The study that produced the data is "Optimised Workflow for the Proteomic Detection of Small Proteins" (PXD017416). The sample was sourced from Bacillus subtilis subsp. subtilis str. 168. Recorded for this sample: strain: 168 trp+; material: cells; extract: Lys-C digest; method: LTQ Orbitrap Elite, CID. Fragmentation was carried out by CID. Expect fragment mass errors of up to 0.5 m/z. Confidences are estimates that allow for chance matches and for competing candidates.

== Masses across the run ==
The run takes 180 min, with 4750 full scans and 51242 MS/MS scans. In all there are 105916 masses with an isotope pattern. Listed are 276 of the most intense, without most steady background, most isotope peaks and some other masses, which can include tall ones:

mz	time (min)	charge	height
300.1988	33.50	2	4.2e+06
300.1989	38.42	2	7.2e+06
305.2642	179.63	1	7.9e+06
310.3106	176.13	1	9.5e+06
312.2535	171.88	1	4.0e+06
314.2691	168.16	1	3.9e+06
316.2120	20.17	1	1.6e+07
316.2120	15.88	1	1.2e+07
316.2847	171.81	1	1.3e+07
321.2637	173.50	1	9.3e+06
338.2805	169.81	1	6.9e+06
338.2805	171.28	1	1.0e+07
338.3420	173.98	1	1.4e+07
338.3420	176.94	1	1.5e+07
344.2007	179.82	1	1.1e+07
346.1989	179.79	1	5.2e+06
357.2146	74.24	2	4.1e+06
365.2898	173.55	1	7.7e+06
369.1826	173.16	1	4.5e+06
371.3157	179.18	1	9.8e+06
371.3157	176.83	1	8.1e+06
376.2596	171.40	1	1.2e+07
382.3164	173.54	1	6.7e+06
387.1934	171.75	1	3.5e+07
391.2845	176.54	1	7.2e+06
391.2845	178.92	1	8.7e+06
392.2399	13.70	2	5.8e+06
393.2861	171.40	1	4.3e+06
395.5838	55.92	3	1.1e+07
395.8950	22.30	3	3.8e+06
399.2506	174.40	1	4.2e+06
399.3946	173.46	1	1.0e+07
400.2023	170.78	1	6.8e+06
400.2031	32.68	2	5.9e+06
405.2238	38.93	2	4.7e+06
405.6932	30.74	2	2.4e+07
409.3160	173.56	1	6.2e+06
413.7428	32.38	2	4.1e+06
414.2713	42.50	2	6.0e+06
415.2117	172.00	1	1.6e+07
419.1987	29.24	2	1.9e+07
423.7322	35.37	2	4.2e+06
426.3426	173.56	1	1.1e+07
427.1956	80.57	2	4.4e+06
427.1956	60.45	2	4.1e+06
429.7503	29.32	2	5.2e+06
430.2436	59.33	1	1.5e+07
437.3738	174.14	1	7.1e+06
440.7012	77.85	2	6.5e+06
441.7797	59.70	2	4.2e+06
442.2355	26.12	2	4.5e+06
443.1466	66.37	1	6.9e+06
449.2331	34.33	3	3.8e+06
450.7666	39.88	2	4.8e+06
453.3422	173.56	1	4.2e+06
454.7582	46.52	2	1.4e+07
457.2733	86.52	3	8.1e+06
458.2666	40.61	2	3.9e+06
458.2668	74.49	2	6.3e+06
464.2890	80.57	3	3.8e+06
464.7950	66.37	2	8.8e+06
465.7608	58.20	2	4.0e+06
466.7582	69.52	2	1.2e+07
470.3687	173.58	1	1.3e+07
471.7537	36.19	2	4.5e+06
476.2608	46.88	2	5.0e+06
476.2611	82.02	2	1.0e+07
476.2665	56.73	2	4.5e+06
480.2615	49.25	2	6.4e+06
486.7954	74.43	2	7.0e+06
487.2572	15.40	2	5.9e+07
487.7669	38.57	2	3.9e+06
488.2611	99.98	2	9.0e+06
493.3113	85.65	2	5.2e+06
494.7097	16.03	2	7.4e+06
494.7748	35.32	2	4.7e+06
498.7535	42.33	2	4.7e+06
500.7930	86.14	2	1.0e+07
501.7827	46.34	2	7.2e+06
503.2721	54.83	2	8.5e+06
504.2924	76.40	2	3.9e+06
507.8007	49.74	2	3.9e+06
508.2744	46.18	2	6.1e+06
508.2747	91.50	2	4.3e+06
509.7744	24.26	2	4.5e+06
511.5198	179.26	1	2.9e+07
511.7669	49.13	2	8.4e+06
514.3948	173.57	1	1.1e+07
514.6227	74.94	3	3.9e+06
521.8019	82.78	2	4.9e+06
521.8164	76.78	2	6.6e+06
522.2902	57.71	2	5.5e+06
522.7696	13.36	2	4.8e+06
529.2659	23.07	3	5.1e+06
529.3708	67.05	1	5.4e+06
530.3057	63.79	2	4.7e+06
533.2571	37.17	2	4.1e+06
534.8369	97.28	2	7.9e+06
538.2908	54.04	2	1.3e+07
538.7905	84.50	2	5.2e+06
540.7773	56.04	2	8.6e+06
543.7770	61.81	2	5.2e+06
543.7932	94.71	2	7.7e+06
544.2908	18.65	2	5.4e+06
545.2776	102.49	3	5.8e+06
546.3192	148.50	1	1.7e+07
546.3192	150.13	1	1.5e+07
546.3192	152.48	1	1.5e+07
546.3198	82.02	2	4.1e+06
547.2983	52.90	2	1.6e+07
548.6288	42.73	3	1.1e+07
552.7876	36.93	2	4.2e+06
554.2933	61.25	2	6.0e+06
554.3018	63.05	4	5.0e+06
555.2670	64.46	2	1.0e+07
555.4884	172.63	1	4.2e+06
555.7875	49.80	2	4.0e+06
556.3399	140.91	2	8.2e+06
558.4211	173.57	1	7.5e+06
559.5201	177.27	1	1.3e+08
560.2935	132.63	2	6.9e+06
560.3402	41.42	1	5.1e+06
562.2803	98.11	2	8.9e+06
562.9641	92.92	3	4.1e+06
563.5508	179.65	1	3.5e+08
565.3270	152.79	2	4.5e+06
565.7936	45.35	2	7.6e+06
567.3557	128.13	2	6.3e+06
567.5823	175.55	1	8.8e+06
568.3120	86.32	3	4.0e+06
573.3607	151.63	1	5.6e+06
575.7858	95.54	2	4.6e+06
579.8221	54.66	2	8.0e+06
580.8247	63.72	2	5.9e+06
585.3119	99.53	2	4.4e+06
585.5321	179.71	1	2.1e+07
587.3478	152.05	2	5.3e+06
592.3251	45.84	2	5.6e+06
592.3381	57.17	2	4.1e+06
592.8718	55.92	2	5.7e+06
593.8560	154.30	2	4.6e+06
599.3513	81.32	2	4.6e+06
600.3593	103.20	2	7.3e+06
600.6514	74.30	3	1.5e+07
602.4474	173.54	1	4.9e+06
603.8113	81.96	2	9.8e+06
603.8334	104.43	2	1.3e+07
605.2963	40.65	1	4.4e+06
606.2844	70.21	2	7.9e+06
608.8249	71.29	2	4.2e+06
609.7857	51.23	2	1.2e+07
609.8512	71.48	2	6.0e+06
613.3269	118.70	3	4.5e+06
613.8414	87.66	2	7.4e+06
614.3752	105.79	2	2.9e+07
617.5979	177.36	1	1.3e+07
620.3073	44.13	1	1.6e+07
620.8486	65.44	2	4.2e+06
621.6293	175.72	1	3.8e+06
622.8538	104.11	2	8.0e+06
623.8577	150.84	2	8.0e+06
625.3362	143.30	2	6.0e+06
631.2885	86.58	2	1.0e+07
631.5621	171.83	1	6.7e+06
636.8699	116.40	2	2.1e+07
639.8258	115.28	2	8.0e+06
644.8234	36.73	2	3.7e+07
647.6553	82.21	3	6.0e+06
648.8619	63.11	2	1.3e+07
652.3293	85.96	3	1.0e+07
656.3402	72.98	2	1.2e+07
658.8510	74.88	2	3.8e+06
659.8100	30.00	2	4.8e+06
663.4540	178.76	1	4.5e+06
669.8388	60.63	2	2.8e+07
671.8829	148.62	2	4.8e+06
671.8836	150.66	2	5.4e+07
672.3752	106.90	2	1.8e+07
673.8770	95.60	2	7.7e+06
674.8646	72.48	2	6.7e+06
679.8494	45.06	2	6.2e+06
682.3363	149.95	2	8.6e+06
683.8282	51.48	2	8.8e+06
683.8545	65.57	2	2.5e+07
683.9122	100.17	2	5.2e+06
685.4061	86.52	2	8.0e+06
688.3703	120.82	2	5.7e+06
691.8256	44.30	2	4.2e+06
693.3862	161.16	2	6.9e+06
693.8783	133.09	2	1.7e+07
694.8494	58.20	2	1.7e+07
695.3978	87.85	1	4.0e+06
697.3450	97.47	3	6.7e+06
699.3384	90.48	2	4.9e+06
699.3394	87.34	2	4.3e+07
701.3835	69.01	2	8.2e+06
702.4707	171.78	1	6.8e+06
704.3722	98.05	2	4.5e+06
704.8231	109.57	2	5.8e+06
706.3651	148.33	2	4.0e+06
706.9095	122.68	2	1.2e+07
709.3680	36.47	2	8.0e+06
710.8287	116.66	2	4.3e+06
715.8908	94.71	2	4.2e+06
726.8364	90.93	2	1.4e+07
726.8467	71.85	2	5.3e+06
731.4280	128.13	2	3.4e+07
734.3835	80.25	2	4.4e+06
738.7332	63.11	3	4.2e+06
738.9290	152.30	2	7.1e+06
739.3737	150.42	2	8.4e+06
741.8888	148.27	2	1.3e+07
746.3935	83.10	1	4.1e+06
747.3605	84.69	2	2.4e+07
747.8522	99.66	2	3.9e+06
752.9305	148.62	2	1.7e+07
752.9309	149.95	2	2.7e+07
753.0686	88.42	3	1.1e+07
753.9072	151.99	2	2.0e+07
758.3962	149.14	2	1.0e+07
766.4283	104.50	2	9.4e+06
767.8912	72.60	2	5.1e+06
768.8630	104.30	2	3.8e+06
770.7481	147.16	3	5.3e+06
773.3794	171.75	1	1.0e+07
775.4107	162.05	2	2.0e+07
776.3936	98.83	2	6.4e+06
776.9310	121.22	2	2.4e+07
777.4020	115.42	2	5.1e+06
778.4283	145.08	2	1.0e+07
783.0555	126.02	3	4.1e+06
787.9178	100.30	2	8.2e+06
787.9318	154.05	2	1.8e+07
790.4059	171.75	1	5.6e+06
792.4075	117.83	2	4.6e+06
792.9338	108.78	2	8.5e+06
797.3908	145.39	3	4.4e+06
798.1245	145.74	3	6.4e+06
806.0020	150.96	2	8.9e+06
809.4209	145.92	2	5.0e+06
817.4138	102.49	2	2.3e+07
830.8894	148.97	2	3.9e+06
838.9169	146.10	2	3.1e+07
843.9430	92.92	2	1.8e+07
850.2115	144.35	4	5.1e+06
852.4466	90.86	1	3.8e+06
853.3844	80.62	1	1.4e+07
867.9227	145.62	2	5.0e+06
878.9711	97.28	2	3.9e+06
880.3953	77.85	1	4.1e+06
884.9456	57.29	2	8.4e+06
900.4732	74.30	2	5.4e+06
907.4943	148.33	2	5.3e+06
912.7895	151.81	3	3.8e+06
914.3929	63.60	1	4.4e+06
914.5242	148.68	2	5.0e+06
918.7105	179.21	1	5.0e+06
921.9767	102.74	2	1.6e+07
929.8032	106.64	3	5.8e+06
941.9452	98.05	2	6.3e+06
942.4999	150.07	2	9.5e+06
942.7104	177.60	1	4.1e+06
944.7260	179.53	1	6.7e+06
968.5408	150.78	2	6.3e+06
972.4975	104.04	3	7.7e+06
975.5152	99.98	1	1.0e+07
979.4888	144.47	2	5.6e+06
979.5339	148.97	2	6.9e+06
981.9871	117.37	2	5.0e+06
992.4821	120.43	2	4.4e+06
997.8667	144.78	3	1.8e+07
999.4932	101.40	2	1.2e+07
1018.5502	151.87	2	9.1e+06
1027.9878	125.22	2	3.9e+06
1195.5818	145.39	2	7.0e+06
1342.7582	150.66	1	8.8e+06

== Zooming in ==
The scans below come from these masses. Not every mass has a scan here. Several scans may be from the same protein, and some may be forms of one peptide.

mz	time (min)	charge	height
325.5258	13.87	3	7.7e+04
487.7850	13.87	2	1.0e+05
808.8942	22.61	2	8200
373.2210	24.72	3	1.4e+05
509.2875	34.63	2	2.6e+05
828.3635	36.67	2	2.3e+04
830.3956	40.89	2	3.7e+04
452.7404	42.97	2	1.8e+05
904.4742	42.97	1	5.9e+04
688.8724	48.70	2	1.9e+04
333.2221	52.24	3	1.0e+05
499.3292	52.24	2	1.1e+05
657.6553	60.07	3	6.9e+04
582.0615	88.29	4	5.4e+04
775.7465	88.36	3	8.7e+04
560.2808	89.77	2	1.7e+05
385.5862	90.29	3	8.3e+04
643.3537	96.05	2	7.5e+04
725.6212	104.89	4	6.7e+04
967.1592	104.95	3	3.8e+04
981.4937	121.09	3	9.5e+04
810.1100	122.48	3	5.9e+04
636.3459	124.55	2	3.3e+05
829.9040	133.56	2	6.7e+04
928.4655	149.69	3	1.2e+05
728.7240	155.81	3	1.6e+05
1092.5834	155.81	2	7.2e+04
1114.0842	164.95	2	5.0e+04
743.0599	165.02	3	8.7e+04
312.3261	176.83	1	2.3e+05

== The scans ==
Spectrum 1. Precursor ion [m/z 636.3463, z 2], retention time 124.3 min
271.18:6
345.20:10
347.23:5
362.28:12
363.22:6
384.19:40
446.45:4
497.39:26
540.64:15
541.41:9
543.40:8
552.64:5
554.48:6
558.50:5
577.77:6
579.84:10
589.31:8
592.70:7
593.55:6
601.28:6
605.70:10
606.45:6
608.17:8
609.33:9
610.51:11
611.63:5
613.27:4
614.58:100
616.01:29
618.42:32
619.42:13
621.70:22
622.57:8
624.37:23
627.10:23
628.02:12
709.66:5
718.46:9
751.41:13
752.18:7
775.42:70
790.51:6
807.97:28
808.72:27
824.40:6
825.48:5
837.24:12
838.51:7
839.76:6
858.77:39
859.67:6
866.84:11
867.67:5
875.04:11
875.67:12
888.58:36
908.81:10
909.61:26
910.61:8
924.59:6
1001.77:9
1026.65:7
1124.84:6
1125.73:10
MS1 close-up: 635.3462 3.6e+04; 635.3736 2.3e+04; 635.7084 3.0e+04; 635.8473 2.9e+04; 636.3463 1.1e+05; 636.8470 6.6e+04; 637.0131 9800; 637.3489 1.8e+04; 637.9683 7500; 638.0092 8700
Annotated peaks: [(589.31, "y5"), (718.46, "y6"), (775.42, "y7"), (888.58, "y8"), (1001.77, "y9"), (558.50, "y10 2+"), (271.18, "b2"), (384.19, "b3"), (497.39, "b4"), (554.48, "b5"), (1026.65, "b9"), (1125.73, "b10")]
Candidate sequences:
1. [Carbamyl]-LNIIGEDDIVK (85%)
Source protein: Ribonuclease J1 (rnjA, Q45493)

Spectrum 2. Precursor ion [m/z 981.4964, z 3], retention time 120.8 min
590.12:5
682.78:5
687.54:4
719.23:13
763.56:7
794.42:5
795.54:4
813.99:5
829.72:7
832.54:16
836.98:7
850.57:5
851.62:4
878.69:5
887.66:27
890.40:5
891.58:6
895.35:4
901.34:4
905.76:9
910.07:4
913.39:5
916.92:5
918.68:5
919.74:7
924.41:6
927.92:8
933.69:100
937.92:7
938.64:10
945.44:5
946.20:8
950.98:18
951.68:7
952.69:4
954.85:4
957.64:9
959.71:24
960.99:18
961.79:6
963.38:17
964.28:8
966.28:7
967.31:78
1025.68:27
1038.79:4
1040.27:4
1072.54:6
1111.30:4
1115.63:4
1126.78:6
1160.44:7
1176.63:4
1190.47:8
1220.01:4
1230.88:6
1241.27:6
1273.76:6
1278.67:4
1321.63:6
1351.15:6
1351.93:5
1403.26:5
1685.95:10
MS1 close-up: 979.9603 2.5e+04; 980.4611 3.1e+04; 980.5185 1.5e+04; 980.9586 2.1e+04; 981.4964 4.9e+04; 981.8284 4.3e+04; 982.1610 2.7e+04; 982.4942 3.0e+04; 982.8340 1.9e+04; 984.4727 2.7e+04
Annotated peaks: [(1025.68, "y10"), (1126.78, "y11"), (1273.76, "y12"), (832.54, "y15 2+"), (905.76, "y16 2+"), (963.38, "y17 2+"), (1111.30, "y20 2+"), (1351.15, "y25 2+"), (933.69, "y26 3+"), (959.71, "b17 2+")]
Candidate sequences:
1. [Carbamyl]-TPPGNIVHTGDFKFDFTPVGEPANLTK (40%)
Source protein: Ribonuclease J1 (rnjA, Q45493), if the peptide is right

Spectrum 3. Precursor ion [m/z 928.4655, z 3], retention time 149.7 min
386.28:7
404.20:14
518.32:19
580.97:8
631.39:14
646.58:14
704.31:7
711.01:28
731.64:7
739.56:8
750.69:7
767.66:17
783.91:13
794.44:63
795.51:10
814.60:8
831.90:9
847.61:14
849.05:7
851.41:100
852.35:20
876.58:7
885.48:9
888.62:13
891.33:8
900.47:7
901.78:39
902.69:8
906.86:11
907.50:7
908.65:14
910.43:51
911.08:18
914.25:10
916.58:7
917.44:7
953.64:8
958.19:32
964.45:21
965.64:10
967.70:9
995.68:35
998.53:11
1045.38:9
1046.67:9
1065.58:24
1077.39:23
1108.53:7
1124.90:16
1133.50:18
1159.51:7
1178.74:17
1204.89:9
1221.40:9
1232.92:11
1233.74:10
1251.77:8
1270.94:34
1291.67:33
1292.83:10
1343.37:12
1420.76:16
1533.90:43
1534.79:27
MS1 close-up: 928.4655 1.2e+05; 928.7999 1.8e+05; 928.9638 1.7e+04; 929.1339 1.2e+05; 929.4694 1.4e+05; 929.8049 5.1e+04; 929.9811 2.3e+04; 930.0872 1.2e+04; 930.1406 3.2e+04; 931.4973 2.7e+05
Annotated peaks: [(404.20, "y3"), (518.32, "y4"), (631.39, "y5"), (794.44, "y6"), (851.41, "y7"), (964.45, "y8"), (1065.58, "y9"), (1178.74, "b11"), (1291.67, "b12"), (646.58, "b12 2+"), (1420.76, "b13"), (711.01, "b13 2+"), (1533.90, "b14"), (767.66, "b14 2+"), (910.43, "b17 2+"), (995.68, "b19 2+"), (1077.39, "b20 2+"), (1133.50, "b21 2+"), (1270.94, "b23 2+"), (386.28, "y3-H2O"), (901.78, "b17-H2O 2+"), (958.19, "b18-H2O 2+"), (795.51, "y6 isotope"), (852.35, "y7 isotope"), (965.64, "y8 isotope"), (1292.83, "b12 isotope"), (1534.79, "b14 isotope")]
Candidate sequences:
1. [Carbamyl]-VAVFGRSMESAIEIGQTLGYINC[Carbamidomethyl]PK (60%)
Source protein: Ribonuclease J1 (rnjA, Q45493), if the peptide is right

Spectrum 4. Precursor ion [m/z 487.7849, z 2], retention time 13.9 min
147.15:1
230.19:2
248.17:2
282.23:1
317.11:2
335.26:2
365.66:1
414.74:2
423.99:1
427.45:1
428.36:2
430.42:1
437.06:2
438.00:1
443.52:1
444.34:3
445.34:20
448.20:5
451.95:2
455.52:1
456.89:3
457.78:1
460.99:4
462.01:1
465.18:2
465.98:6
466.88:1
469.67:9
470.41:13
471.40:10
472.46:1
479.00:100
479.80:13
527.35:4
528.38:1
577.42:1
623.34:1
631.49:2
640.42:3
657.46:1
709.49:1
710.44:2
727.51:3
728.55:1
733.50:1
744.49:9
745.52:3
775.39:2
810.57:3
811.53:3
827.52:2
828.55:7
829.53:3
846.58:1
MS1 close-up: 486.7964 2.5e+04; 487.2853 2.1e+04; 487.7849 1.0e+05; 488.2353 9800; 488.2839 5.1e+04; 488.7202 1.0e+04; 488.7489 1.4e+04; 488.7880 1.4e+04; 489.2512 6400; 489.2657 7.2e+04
Annotated peaks: [(248.17, "y2"), (335.26, "y3"), (448.20, "y4"), (527.35, "b4"), (640.42, "b5"), (727.51, "b6"), (810.57, "b7-H2O"), (811.53, "b7-NH3"), (479.00, "prec-H2O 2+"), (528.38, "b4 isotope"), (728.55, "b6 isotope")]
Candidate sequences:
1. QIRELSTK (99%)
Source protein: Iron uptake system component EfeM (efeM, P39596)

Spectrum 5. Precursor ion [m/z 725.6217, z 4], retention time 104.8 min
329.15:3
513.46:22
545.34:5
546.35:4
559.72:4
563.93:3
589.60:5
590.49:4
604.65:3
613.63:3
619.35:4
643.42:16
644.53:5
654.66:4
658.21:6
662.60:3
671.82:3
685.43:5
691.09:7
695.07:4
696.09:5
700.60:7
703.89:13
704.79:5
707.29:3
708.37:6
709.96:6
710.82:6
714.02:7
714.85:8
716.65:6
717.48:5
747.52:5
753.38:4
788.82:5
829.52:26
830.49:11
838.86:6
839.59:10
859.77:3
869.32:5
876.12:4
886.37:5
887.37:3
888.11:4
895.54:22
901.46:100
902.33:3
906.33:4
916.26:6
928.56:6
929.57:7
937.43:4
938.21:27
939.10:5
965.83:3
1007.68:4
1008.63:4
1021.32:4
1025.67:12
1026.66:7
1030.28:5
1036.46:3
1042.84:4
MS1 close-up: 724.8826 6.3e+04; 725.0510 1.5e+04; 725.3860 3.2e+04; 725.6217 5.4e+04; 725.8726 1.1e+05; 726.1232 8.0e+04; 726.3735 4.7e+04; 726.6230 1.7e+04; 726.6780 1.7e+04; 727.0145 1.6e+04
Annotated peaks: [(643.42, "y6"), (829.52, "y8"), (928.56, "y9"), (1025.67, "y10"), (513.46, "y10 2+"), (901.46, "y25 3+"), (938.21, "b17 2+"), (895.54, "y25-H2O 3+ or y25-NH3 3+"), (644.53, "y6 isotope"), (830.49, "y8 isotope"), (1026.66, "y10 isotope")]
Candidate sequences:
1. TPPGNIVHTGDFKFDFTPVGEPANLTK (90%)
Source protein: Ribonuclease J1 (rnjA, Q45493)

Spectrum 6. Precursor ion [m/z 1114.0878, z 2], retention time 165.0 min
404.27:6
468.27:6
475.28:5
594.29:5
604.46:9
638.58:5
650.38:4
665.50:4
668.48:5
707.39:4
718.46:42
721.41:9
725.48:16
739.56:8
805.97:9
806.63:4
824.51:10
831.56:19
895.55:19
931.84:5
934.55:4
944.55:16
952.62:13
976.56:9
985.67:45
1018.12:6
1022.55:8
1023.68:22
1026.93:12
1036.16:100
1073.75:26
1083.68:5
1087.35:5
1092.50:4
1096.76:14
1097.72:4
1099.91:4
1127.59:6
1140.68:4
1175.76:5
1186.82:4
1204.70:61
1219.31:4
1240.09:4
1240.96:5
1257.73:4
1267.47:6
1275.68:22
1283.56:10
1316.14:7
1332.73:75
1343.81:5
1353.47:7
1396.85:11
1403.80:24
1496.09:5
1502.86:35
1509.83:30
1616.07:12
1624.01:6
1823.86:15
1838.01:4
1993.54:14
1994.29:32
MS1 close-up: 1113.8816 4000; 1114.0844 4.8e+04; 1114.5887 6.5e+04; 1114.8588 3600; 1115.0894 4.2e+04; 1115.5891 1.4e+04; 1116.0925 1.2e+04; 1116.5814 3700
Annotated peaks: [(404.27, "y4"), (475.28, "y5"), (604.46, "y6"), (718.46, "y7"), (831.56, "y8"), (944.55, "y9"), (1073.75, "y10"), (1204.70, "y11"), (1275.68, "y12"), (638.58, "y12 2+"), (1332.73, "y13"), (1403.80, "y14"), (1502.86, "y15"), (1616.07, "y16"), (985.67, "y19 2+"), (1036.16, "y20 2+"), (725.48, "b6"), (824.51, "b7"), (895.55, "b8"), (952.62, "b9"), (1023.68, "b10"), (1283.56, "b12"), (1396.85, "b13"), (1509.83, "b14"), (1624.01, "b15"), (1823.86, "b17"), (1994.29, "b19"), (1186.82, "y11-H2O"), (1257.73, "y12-H2O"), (976.56, "y19-H2O 2+"), (594.29, "b5-H2O"), (707.39, "b6-H2O"), (806.63, "b7-H2O"), (934.55, "b9-H2O")]
Candidate sequences:
1. [Carbamyl]-LTPEQIVAGAMELLNEAGISK (85%)
Source protein: Iron uptake system component EfeM (efeM, P39596)

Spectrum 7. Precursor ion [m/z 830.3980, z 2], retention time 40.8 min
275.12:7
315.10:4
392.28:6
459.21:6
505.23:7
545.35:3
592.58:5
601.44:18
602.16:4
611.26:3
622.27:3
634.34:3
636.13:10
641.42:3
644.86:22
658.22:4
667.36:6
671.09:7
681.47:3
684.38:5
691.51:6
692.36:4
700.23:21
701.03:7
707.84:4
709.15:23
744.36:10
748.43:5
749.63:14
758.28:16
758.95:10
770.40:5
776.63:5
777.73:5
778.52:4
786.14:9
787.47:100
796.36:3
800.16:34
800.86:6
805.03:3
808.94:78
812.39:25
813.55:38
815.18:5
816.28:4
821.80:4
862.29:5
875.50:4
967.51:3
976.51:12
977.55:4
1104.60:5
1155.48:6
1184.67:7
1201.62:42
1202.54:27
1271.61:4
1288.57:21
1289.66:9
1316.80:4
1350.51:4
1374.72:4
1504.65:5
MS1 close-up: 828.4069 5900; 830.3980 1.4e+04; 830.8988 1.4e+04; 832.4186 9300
Annotated peaks: [(392.28, "y3"), (505.23, "y4"), (634.34, "y5"), (748.43, "y6"), (862.29, "y7"), (976.51, "y8"), (1104.60, "y9"), (1201.62, "y10"), (601.44, "y10 2+"), (1288.57, "y11"), (644.86, "y11 2+"), (709.15, "y12 2+"), (758.28, "y13 2+"), (459.21, "b4"), (684.38, "b6"), (1155.48, "b10"), (1504.65, "b13"), (275.12, "y2-H2O"), (1184.67, "y10-NH3"), (1271.61, "y11-NH3"), (749.63, "y13-H2O 2+"), (667.36, "b6-NH3"), (1350.51, "b12-NH3"), (770.40, "a7"), (977.55, "y8 isotope"), (1202.54, "y10 isotope"), (1289.66, "y11 isotope")]
Candidate sequences:
1. [Carbamyl]-TVQSPQNNNELVHH (85%)
Source protein: Antiholin-like protein LrgA (lrgA, P94515)

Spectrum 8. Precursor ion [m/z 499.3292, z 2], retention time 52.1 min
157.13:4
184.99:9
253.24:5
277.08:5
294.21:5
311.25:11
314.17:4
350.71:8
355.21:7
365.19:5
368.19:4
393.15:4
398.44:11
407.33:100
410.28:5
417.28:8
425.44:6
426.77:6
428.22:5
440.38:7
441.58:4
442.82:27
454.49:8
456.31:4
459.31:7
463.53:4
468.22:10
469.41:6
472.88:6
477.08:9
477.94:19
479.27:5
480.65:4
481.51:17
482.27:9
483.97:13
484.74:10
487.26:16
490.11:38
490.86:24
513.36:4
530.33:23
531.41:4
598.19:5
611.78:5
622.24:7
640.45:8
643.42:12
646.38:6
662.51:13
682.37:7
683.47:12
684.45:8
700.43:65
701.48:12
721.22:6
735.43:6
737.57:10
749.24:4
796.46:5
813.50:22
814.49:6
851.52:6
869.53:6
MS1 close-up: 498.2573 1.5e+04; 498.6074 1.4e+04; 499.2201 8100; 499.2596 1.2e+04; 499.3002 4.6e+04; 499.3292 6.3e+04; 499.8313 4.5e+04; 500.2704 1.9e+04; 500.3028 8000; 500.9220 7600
Annotated peaks: [(417.28, "y3"), (530.33, "y4"), (643.42, "y5"), (700.43, "y6"), (350.71, "y6 2+"), (813.50, "y7"), (407.33, "y7 2+"), (442.82, "y8 2+"), (184.99, "b2"), (355.21, "b4"), (468.22, "b5"), (737.57, "b7"), (851.52, "b8"), (513.36, "y4-NH3"), (683.47, "y6-NH3"), (796.46, "y7-NH3"), (157.13, "a2"), (490.11, "prec-H2O 2+"), (531.41, "y4 isotope"), (701.48, "y6 isotope"), (814.49, "y7 isotope")]
Candidate sequences:
1. LAIGLLRNK (99%)
Source protein: Ribonuclease J1 (rnjA, Q45493)

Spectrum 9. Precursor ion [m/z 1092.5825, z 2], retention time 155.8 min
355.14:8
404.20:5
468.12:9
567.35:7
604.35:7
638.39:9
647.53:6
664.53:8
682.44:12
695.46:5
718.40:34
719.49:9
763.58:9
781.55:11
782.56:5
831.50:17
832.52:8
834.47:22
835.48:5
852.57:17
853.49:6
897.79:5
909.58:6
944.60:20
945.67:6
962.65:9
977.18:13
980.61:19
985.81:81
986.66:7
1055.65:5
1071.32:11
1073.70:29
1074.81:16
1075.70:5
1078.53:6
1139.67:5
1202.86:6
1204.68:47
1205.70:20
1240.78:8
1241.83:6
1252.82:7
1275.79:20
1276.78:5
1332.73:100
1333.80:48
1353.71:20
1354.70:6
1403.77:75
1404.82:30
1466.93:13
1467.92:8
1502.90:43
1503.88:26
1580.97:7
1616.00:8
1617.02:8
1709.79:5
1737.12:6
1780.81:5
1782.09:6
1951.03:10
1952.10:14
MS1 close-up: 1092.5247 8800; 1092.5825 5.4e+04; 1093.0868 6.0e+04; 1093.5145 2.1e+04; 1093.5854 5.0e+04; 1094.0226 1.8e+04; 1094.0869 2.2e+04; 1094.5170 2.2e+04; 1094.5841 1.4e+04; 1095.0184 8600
Relative to scan 6, the neutral mass is about 43.01 Da lighter. Recurring here: scan 6's y11, y12, y12 2+, y13, y14, y15, y16 and y19 2+. Shifted by that mass: scan 6's b6 to 682.44, b7 to 781.55, b8 to 852.57, b9 to 909.58, b10 to 980.61.
Annotated peaks: [(404.20, "y4"), (604.35, "y6"), (718.40, "y7"), (831.50, "y8"), (944.60, "y9"), (1073.70, "y10"), (1204.68, "y11"), (1275.79, "y12"), (638.39, "y12 2+"), (1332.73, "y13"), (1403.77, "y14"), (1502.90, "y15"), (1616.00, "y16"), (985.81, "y19 2+"), (682.44, "b6"), (781.55, "b7"), (852.57, "b8"), (909.58, "b9"), (980.61, "b10"), (1240.78, "b12"), (1353.71, "b13"), (1466.93, "b14"), (1580.97, "b15"), (1951.03, "b19"), (1055.65, "y10-H2O"), (1952.10, "y19-H2O"), (664.53, "b6-H2O"), (763.58, "b7-H2O"), (834.47, "b8-H2O"), (962.65, "b10-H2O"), (719.49, "y7 isotope"), (782.56, "b7 isotope"), (832.52, "y8 isotope"), (853.49, "b8 isotope"), (945.67, "y9 isotope"), (1074.81, "y10 isotope"), (1205.70, "y11 isotope"), (1241.83, "b12 isotope"), (1276.78, "y12 isotope"), (1333.80, "y13 isotope"), (1354.70, "b13 isotope"), (1404.82, "y14 isotope"), (1467.92, "b14 isotope"), (1503.88, "y15 isotope"), (1617.02, "y16 isotope")]
Candidate sequences:
1. LTPEQIVAGAMELLNEAGISK (99%)
Source protein: Iron uptake system component EfeM (efeM, P39596)

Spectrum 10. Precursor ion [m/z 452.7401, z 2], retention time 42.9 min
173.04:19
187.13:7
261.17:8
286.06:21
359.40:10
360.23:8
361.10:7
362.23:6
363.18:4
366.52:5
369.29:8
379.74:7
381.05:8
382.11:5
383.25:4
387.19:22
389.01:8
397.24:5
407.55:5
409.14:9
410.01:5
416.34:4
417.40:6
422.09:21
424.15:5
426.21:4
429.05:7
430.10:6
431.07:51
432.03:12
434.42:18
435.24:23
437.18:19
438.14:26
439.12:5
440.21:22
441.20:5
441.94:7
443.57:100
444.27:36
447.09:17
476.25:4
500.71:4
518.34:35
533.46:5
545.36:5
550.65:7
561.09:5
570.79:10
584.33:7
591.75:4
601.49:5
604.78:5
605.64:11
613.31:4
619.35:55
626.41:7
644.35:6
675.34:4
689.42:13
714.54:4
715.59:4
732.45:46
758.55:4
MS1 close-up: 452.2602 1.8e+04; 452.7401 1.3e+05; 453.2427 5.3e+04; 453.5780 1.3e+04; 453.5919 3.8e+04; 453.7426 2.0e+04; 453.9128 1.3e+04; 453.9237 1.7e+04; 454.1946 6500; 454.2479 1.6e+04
Annotated peaks: [(261.17, "y2"), (360.23, "y3"), (518.34, "y5"), (619.35, "y6"), (732.45, "y7"), (173.04, "b1"), (286.06, "b2"), (387.19, "b3"), (545.36, "b5"), (644.35, "b6"), (440.21, "b4-H2O"), (626.41, "b6-H2O"), (443.57, "prec-H2O 2+"), (441.20, "b4-H2O isotope")]
Candidate sequences:
1. [Carbamyl]-EITASVNK (90%)
Source protein: Iron uptake system component EfeM (efeM, P39596)

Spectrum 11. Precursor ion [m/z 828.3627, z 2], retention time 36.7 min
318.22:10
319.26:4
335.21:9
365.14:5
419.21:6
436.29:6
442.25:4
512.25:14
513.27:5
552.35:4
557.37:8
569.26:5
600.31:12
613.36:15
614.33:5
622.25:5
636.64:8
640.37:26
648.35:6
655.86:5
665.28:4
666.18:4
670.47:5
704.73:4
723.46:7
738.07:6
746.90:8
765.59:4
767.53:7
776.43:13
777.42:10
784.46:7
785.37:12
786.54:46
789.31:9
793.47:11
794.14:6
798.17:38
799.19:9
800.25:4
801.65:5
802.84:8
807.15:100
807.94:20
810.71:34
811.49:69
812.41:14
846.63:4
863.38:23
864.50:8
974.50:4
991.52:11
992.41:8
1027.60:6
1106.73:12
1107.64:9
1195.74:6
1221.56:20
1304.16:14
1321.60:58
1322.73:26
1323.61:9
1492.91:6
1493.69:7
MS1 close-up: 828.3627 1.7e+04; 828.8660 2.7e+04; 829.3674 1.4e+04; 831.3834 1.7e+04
Annotated peaks: [(512.25, "y4"), (613.36, "y5"), (776.43, "y6"), (991.52, "y8"), (1106.73, "y9"), (1321.60, "y11"), (335.21, "b2"), (436.29, "b3"), (665.28, "b5"), (793.47, "b6"), (974.50, "y8-NH3"), (318.22, "b2-NH3"), (419.21, "b3-NH3"), (648.35, "b5-NH3"), (863.38, "y7 or b7-NH3"), (513.27, "y4 isotope"), (614.33, "y5 isotope"), (992.41, "y8 isotope"), (1107.64, "y9 isotope"), (1322.73, "y11 isotope")]
Candidate sequences:
1. YK[Carbamyl]TNDQSYTSYDK (70%)
2. [Carbamyl]-YKTNDQSYTSYDK (20%)
Too few site-determining ions to place the modification firmly.
Source protein: Iron uptake system component EfeM (efeM, P39596)

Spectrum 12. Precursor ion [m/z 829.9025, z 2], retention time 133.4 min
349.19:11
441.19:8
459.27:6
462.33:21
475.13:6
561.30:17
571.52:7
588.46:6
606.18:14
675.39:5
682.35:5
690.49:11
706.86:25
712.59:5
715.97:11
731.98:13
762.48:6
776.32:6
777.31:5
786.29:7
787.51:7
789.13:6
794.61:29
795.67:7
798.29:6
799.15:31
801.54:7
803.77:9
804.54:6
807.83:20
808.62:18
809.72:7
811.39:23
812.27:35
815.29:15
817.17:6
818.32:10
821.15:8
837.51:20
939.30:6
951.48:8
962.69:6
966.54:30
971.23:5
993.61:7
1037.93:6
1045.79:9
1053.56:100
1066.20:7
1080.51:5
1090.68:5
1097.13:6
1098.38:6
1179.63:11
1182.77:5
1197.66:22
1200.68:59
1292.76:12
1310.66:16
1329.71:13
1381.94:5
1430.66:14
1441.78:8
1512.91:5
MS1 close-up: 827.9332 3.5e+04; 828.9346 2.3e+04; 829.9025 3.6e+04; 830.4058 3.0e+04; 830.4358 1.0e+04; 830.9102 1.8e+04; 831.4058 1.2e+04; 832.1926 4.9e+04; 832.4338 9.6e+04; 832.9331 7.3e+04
Annotated peaks: [(349.19, "y3"), (462.33, "y4"), (561.30, "y5"), (690.49, "y6"), (837.51, "y7"), (966.54, "y8"), (1053.56, "y9"), (1200.68, "y10"), (1329.71, "y11"), (1430.66, "y12"), (715.97, "y12 2+"), (459.27, "b4"), (606.18, "b5"), (1098.38, "b9"), (1197.66, "b10"), (1310.66, "b11"), (1441.78, "b12"), (1182.77, "y10-H2O"), (706.86, "y12-H2O 2+"), (441.19, "b4-H2O"), (588.46, "b5-H2O"), (675.39, "b6-H2O"), (951.48, "b8-H2O"), (1080.51, "b9-H2O"), (1179.63, "b10-H2O"), (1292.76, "b11-H2O")]
Candidate sequences:
1. LDTEFSEFEVLMAK (99%)
Source protein: Iron uptake system component EfeM (efeM, P39596)

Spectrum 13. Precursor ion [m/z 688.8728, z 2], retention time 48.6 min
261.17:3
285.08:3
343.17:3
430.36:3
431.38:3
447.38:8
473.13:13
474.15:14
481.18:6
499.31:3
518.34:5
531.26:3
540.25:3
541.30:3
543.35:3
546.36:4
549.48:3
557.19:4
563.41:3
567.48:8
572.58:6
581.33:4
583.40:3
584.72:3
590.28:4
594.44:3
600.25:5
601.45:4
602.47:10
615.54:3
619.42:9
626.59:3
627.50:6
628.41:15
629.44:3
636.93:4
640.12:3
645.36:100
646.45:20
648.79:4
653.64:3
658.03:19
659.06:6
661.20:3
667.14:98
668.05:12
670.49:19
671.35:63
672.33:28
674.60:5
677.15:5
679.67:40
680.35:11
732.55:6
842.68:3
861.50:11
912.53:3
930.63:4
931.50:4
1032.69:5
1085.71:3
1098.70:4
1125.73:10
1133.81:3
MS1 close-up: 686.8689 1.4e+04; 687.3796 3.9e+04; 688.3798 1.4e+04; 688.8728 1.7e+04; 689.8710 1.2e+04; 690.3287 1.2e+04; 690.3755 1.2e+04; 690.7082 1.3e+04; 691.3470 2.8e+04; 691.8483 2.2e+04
Against scan 10, the neutral mass is about 472.27 Da heavier. Recurring here: that scan's y2, y5, y6 and y7. Moved by the same mass: that scan's b1 to 645.36 (b6 here).
Annotated peaks: [(261.17, "y2"), (447.38, "y4"), (518.34, "y5"), (619.42, "y6"), (732.55, "y7"), (861.50, "y8"), (431.38, "y8 2+"), (1032.69, "y9"), (1133.81, "y10"), (567.48, "y10 2+"), (645.36, "b6"), (930.63, "b9"), (343.17, "y3-NH3"), (499.31, "b5-NH3"), (628.41, "b6-NH3"), (912.53, "b9-H2O"), (1098.70, "b11-H2O"), (679.67, "prec-H2O 2+"), (629.44, "b6-NH3 isotope"), (646.45, "b6 isotope")]
Candidate sequences:
1. SGVTK[Carbamyl]EITASVNK (85%)
2. [Carbamyl]-SGVTKEITASVNK (5%)
Too few site-determining ions to place the modification firmly.
Source protein: Iron uptake system component EfeM (efeM, P39596)

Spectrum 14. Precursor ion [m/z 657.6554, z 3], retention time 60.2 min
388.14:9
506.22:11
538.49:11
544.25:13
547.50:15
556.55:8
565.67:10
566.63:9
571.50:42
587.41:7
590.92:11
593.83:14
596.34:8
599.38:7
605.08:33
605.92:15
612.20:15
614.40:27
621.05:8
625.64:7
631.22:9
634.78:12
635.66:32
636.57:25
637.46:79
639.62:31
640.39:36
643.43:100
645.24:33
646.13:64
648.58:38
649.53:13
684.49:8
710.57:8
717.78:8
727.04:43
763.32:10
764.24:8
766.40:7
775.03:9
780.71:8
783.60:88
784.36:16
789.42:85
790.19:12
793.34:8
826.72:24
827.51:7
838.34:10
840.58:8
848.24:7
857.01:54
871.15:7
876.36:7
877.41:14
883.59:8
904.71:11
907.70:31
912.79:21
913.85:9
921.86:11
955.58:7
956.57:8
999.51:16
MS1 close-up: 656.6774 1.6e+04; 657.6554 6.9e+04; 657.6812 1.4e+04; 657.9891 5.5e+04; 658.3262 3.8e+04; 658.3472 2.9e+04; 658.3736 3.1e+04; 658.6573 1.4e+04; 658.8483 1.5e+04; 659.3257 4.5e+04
Annotated peaks: [(593.83, "y10 2+"), (727.04, "y12 2+"), (783.60, "y13 2+"), (857.01, "y14 2+"), (907.70, "y15 2+"), (571.50, "b9 2+"), (547.50, "b13 3+"), (912.79, "b15 2+"), (388.14, "b3-H2O"), (631.22, "b5-NH3")]
Candidate sequences:
1. [Carbamyl]-NTFIEHNEINRMPANK (75%)
Source protein: Ribonuclease J1 (rnjA, Q45493), if the peptide is right

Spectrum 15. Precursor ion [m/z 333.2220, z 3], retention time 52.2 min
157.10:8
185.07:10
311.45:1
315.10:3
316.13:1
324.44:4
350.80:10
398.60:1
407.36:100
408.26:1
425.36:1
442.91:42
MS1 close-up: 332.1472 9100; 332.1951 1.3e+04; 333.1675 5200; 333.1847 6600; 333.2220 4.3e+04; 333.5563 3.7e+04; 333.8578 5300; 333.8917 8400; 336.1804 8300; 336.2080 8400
The same neutral mass as scan 8, in a different charge state and at about the same time. Shared peaks include that scan's b2, y6 2+, y7 2+ and y8 2+.
Annotated peaks: [(350.80, "y6 2+"), (407.36, "y7 2+"), (442.91, "y8 2+"), (185.07, "b2"), (157.10, "a2")]
Candidate sequences:
1. LAIGLLRNK (90%)
Source protein: Ribonuclease J1 (rnjA, Q45493)

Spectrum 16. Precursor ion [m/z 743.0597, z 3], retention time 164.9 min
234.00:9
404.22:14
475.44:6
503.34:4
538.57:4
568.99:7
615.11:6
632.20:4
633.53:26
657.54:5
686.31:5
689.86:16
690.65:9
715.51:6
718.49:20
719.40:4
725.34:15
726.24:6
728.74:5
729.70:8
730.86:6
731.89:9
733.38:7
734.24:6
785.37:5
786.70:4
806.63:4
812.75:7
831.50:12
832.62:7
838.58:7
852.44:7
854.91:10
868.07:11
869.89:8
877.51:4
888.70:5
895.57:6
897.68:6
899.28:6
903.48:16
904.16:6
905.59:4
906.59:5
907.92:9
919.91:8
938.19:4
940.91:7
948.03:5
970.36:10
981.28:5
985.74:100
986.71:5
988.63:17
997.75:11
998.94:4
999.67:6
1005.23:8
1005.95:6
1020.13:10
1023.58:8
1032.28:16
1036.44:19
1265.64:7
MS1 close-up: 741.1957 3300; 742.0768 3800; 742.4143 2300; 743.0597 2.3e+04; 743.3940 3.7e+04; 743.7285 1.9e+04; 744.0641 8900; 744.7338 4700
The same neutral mass as scan 6, at another charge and at about the same time. Recurring here: scan 6's b6, b8, b10, y4, y7, y8, y19 2+ and y20 2+.
Annotated peaks: [(234.00, "y2"), (404.22, "y4"), (718.49, "y7"), (831.50, "y8"), (985.74, "y19 2+"), (1036.44, "y20 2+"), (725.34, "b6"), (895.57, "b8"), (1023.58, "b10"), (997.75, "b19 2+"), (877.51, "b8-H2O"), (503.34, "b10-H2O 2+"), (1265.64, "b12-H2O"), (633.53, "b12-H2O 2+"), (689.86, "b13-H2O 2+"), (868.07, "b16-H2O 2+"), (903.48, "b17-H2O 2+"), (988.63, "b19-H2O 2+"), (1032.28, "b20-H2O 2+"), (719.40, "y7 isotope"), (726.24, "b6 isotope"), (832.62, "y8 isotope")]
Candidate sequences:
1. [Carbamyl]-LTPEQIVAGAMELLNEAGISK (85%)
Source protein: Iron uptake system component EfeM (efeM, P39596)

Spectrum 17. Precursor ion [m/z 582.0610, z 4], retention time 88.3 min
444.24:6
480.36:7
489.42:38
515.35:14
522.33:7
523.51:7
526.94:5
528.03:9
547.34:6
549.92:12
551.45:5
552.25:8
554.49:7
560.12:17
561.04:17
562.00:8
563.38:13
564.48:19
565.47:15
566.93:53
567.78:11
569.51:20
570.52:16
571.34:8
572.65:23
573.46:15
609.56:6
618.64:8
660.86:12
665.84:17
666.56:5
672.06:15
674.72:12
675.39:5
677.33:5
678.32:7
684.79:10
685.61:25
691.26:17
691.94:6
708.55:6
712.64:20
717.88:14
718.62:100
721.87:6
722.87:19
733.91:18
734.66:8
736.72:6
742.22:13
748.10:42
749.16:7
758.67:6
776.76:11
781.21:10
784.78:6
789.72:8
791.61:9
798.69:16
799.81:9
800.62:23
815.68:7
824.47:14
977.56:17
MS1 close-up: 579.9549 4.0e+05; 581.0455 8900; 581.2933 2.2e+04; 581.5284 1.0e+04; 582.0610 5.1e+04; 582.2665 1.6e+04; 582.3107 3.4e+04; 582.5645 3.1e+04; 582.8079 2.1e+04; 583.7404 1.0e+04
Annotated peaks: [(515.35, "y5"), (678.32, "y6"), (977.56, "y9"), (489.42, "y9 2+"), (708.55, "y13 2+"), (718.62, "y19 3+"), (618.64, "b11 2+"), (781.21, "b14 2+"), (824.47, "b15 2+")]
Candidate sequences:
1. TAVSFFRTTHSIPDSYGIVVK (98%)
Source protein: Ribonuclease J1 (rnjA, Q45493)

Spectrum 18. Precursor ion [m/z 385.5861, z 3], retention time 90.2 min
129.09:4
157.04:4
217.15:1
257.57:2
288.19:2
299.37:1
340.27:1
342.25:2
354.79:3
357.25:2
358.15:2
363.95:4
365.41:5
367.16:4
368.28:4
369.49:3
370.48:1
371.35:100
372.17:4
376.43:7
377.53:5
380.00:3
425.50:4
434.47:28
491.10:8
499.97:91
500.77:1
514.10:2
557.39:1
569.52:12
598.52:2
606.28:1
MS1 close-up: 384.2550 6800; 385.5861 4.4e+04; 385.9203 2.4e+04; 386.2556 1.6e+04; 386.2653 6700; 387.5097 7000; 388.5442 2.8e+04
Annotated peaks: [(598.52, "y5"), (434.47, "y7 2+"), (499.97, "y8 2+"), (157.04, "b1")]
Candidate sequences:
1. [Carbamyl]-LMLRLIKPK (85%)
Source protein: Ribonuclease J1 (rnjA, Q45493)

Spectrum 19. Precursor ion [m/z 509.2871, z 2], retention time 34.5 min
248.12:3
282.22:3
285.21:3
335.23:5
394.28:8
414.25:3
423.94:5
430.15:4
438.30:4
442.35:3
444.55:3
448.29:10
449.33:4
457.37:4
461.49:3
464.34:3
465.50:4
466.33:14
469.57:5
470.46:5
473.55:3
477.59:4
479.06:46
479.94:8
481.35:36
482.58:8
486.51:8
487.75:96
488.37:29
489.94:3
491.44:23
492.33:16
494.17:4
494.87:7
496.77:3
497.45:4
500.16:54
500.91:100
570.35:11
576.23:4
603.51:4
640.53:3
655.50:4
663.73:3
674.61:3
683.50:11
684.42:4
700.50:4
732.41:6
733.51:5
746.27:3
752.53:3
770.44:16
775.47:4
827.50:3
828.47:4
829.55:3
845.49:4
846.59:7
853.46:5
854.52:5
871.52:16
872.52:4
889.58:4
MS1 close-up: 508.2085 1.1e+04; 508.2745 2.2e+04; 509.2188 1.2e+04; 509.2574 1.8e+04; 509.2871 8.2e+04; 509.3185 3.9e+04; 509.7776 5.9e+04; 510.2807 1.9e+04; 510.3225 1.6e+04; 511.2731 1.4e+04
Against scan 4, this peptide measures about 43.00 Da heavier. Recurring here: that scan's y2, y3 and y4. Shifted by that mass: scan 4's b4 to 570.35, b5 to 683.50, b6 to 770.44.
Annotated peaks: [(248.12, "y2"), (335.23, "y3"), (448.29, "y4"), (846.59, "y7"), (285.21, "b2"), (570.35, "b4"), (683.50, "b5"), (770.44, "b6"), (871.52, "b7"), (752.53, "b6-H2O"), (853.46, "b7-H2O"), (854.52, "b7-NH3"), (500.16, "prec-H2O 2+"), (449.33, "y4 isotope"), (684.42, "b5 isotope"), (872.52, "b7 isotope")]
Candidate sequences:
1. [Carbamyl]-QIRELSTK (85%)
Source protein: Iron uptake system component EfeM (efeM, P39596)

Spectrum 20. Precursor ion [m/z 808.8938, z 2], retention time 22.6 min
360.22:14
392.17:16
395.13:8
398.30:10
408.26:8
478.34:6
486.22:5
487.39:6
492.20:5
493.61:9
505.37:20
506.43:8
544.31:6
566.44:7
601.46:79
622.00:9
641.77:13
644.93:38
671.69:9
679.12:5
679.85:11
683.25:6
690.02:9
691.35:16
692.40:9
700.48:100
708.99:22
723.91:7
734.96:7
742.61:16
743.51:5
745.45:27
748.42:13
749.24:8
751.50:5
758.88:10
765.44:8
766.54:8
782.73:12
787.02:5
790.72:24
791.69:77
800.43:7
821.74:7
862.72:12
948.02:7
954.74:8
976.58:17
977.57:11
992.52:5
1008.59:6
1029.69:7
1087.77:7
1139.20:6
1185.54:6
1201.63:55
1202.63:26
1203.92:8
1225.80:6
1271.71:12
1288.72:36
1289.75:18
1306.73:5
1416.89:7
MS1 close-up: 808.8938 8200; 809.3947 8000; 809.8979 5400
Relative to scan 7, this peptide measures about 43.01 Da lighter. The peaks in common include scan 7's y4, y6, y8, y10, y10 2+, y11, y11 2+ and y12 2+.
Annotated peaks: [(392.17, "y3"), (505.37, "y4"), (748.42, "y6"), (976.58, "y8"), (1201.63, "y10"), (601.46, "y10 2+"), (1288.72, "y11"), (644.93, "y11 2+"), (1416.89, "y12"), (708.99, "y12 2+"), (1225.80, "b11"), (487.39, "y4-H2O"), (1271.71, "y11-NH3"), (398.30, "b4-H2O"), (1306.73, "b12-H2O"), (506.43, "y4 isotope"), (749.24, "y6 isotope"), (977.57, "y8 isotope"), (1202.63, "y10 isotope"), (1289.75, "y11 isotope")]
Candidate sequences:
1. TVQSPQNNNELVHH (99%)
Source protein: Antiholin-like protein LrgA (lrgA, P94515)

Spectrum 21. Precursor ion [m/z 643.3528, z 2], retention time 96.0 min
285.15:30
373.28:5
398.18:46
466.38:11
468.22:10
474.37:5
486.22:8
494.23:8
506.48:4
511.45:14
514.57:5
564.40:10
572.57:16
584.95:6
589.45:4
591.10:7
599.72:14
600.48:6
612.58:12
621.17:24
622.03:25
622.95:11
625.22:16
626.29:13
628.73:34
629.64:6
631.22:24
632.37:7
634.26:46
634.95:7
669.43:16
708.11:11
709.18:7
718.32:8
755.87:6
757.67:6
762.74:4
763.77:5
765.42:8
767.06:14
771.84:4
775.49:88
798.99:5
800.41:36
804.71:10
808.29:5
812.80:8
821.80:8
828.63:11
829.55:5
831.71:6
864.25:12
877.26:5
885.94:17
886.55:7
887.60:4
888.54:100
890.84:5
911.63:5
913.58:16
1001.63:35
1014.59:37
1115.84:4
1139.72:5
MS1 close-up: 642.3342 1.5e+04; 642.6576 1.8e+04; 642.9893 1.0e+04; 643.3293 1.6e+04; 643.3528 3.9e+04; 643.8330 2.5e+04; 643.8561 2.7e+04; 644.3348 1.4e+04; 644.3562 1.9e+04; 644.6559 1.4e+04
Compared with scan 1, this peptide measures about 14.01 Da heavier. Shared peaks include that scan's y5, y7, y8 and y9. Moved by the same mass: that scan's b2 to 285.15, b3 to 398.18, b4 to 511.45, b10 to 1139.72.
Annotated peaks: [(474.37, "y4"), (589.45, "y5"), (775.49, "y7"), (888.54, "y8"), (1001.63, "y9"), (285.15, "b2"), (398.18, "b3"), (511.45, "b4"), (1139.72, "b10"), (494.23, "b4-NH3"), (669.43, "a6"), (634.26, "prec-H2O 2+")]
Candidate sequences:
1. [Carbamidomethyl]-LNIIGEDDIVK (80%)
Source protein: Ribonuclease J1 (rnjA, Q45493), if the peptide is right

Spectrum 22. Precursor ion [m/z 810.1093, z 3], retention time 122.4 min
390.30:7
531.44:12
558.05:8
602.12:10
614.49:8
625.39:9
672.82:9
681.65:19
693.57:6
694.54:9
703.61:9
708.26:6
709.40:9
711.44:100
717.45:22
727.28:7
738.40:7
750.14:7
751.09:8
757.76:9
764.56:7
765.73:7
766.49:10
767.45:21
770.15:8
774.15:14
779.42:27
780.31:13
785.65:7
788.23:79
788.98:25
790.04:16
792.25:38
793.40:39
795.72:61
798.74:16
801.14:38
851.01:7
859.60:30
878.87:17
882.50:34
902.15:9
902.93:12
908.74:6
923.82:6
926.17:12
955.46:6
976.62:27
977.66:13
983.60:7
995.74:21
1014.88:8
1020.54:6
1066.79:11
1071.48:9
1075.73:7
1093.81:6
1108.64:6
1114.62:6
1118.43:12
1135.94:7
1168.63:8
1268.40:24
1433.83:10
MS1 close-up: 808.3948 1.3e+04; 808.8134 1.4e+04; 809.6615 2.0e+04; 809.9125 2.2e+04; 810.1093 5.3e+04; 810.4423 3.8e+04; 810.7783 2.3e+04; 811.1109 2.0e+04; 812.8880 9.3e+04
Annotated peaks: no assignments
Candidate sequences: unassigned

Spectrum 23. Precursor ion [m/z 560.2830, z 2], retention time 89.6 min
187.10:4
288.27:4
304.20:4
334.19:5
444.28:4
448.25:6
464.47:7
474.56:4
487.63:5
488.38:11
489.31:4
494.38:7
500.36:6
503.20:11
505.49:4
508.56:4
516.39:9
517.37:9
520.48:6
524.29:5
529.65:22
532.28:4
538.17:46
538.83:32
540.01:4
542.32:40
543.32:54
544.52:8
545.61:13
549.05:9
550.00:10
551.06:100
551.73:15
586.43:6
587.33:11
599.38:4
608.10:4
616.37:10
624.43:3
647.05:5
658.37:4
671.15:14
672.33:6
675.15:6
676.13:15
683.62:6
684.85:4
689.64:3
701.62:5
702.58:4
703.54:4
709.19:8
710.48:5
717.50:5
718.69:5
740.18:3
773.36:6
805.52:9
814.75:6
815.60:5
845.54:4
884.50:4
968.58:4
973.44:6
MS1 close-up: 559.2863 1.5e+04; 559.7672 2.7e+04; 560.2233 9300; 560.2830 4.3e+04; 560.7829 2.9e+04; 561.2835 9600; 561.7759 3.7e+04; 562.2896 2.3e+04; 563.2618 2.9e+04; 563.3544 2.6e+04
Annotated peaks: [(448.25, "y4"), (676.13, "y6"), (805.52, "y7"), (503.20, "y9 2+"), (444.28, "b4"), (773.36, "b7"), (973.44, "b9"), (658.37, "y6-H2O"), (884.50, "b8-H2O"), (551.06, "prec-H2O 2+")]
Candidate sequences:
1. [Carbamyl]-ASLEDLTEAK (85%)
Source protein: Iron uptake system component EfeM (efeM, P39596)

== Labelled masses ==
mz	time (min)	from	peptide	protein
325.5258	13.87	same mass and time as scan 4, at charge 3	QIRELSTK	efeM
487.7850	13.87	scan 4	QIRELSTK	efeM
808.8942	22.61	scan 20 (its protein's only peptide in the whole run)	TVQSPQNNNELVHH	lrgA (rests on one peptide)
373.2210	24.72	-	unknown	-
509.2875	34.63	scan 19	[Carbamyl]-QIRELSTK	efeM
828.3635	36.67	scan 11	YK[Carbamyl]TNDQSYTSYDK (site uncertain)	efeM
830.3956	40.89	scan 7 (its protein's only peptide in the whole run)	[Carbamyl]-TVQSPQNNNELVHH	lrgA (rests on one peptide)
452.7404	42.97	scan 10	[Carbamyl]-EITASVNK	efeM
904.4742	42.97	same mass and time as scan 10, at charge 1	[Carbamyl]-EITASVNK	efeM
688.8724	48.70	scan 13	SGVTK[Carbamyl]EITASVNK (site uncertain)	efeM
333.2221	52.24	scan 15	LAIGLLRNK	rnjA
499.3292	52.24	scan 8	LAIGLLRNK	rnjA
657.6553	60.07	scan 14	[Carbamyl]-NTFIEHNEINRMPANK (uncertain)	rnjA, if the peptide is right
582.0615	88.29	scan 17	TAVSFFRTTHSIPDSYGIVVK	rnjA
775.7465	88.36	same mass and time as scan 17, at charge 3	TAVSFFRTTHSIPDSYGIVVK	rnjA
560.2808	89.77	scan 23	[Carbamyl]-ASLEDLTEAK	efeM
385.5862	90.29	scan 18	[Carbamyl]-LMLRLIKPK	rnjA
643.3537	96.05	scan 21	[Carbamidomethyl]-LNIIGEDDIVK (uncertain)	rnjA, if the peptide is right
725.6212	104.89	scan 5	TPPGNIVHTGDFKFDFTPVGEPANLTK	rnjA
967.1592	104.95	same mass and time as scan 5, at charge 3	TPPGNIVHTGDFKFDFTPVGEPANLTK	rnjA
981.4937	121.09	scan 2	[Carbamyl]-TPPGNIVHTGDFKFDFTPVGEPANLTK (only a guess)	rnjA, if the peptide is right
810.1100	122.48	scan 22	unknown	-
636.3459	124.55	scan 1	[Carbamyl]-LNIIGEDDIVK	rnjA
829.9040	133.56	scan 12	LDTEFSEFEVLMAK	efeM
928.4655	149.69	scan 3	[Carbamyl]-VAVFGRSMESAIEIGQTLGYINC[Carbamidomethyl]PK (uncertain)	rnjA, if the peptide is right
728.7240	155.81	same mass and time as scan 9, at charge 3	LTPEQIVAGAMELLNEAGISK	efeM
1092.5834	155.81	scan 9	LTPEQIVAGAMELLNEAGISK	efeM
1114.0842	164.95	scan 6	[Carbamyl]-LTPEQIVAGAMELLNEAGISK	efeM
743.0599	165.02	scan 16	[Carbamyl]-LTPEQIVAGAMELLNEAGISK	efeM
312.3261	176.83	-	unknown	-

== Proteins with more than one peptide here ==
- Scans 1, 5, 8, 15, 17 and 18: 5 peptides of Ribonuclease J1 (rnjA, Q45493). These scans cover residues 99-107, 119-129, 133-180 and 376-384 of its 555 residues. Scans 2, 3, 14 and 21 may belong here too.
- Scans 4, 6, 9, 10, 11, 12, 13, 16, 19 and 23: 7 peptides of Iron uptake system component EfeM (efeM, P39596). These scans cover residues 37-49, 128-137, 267-287, 332-358 and 363-370 of its 385 residues.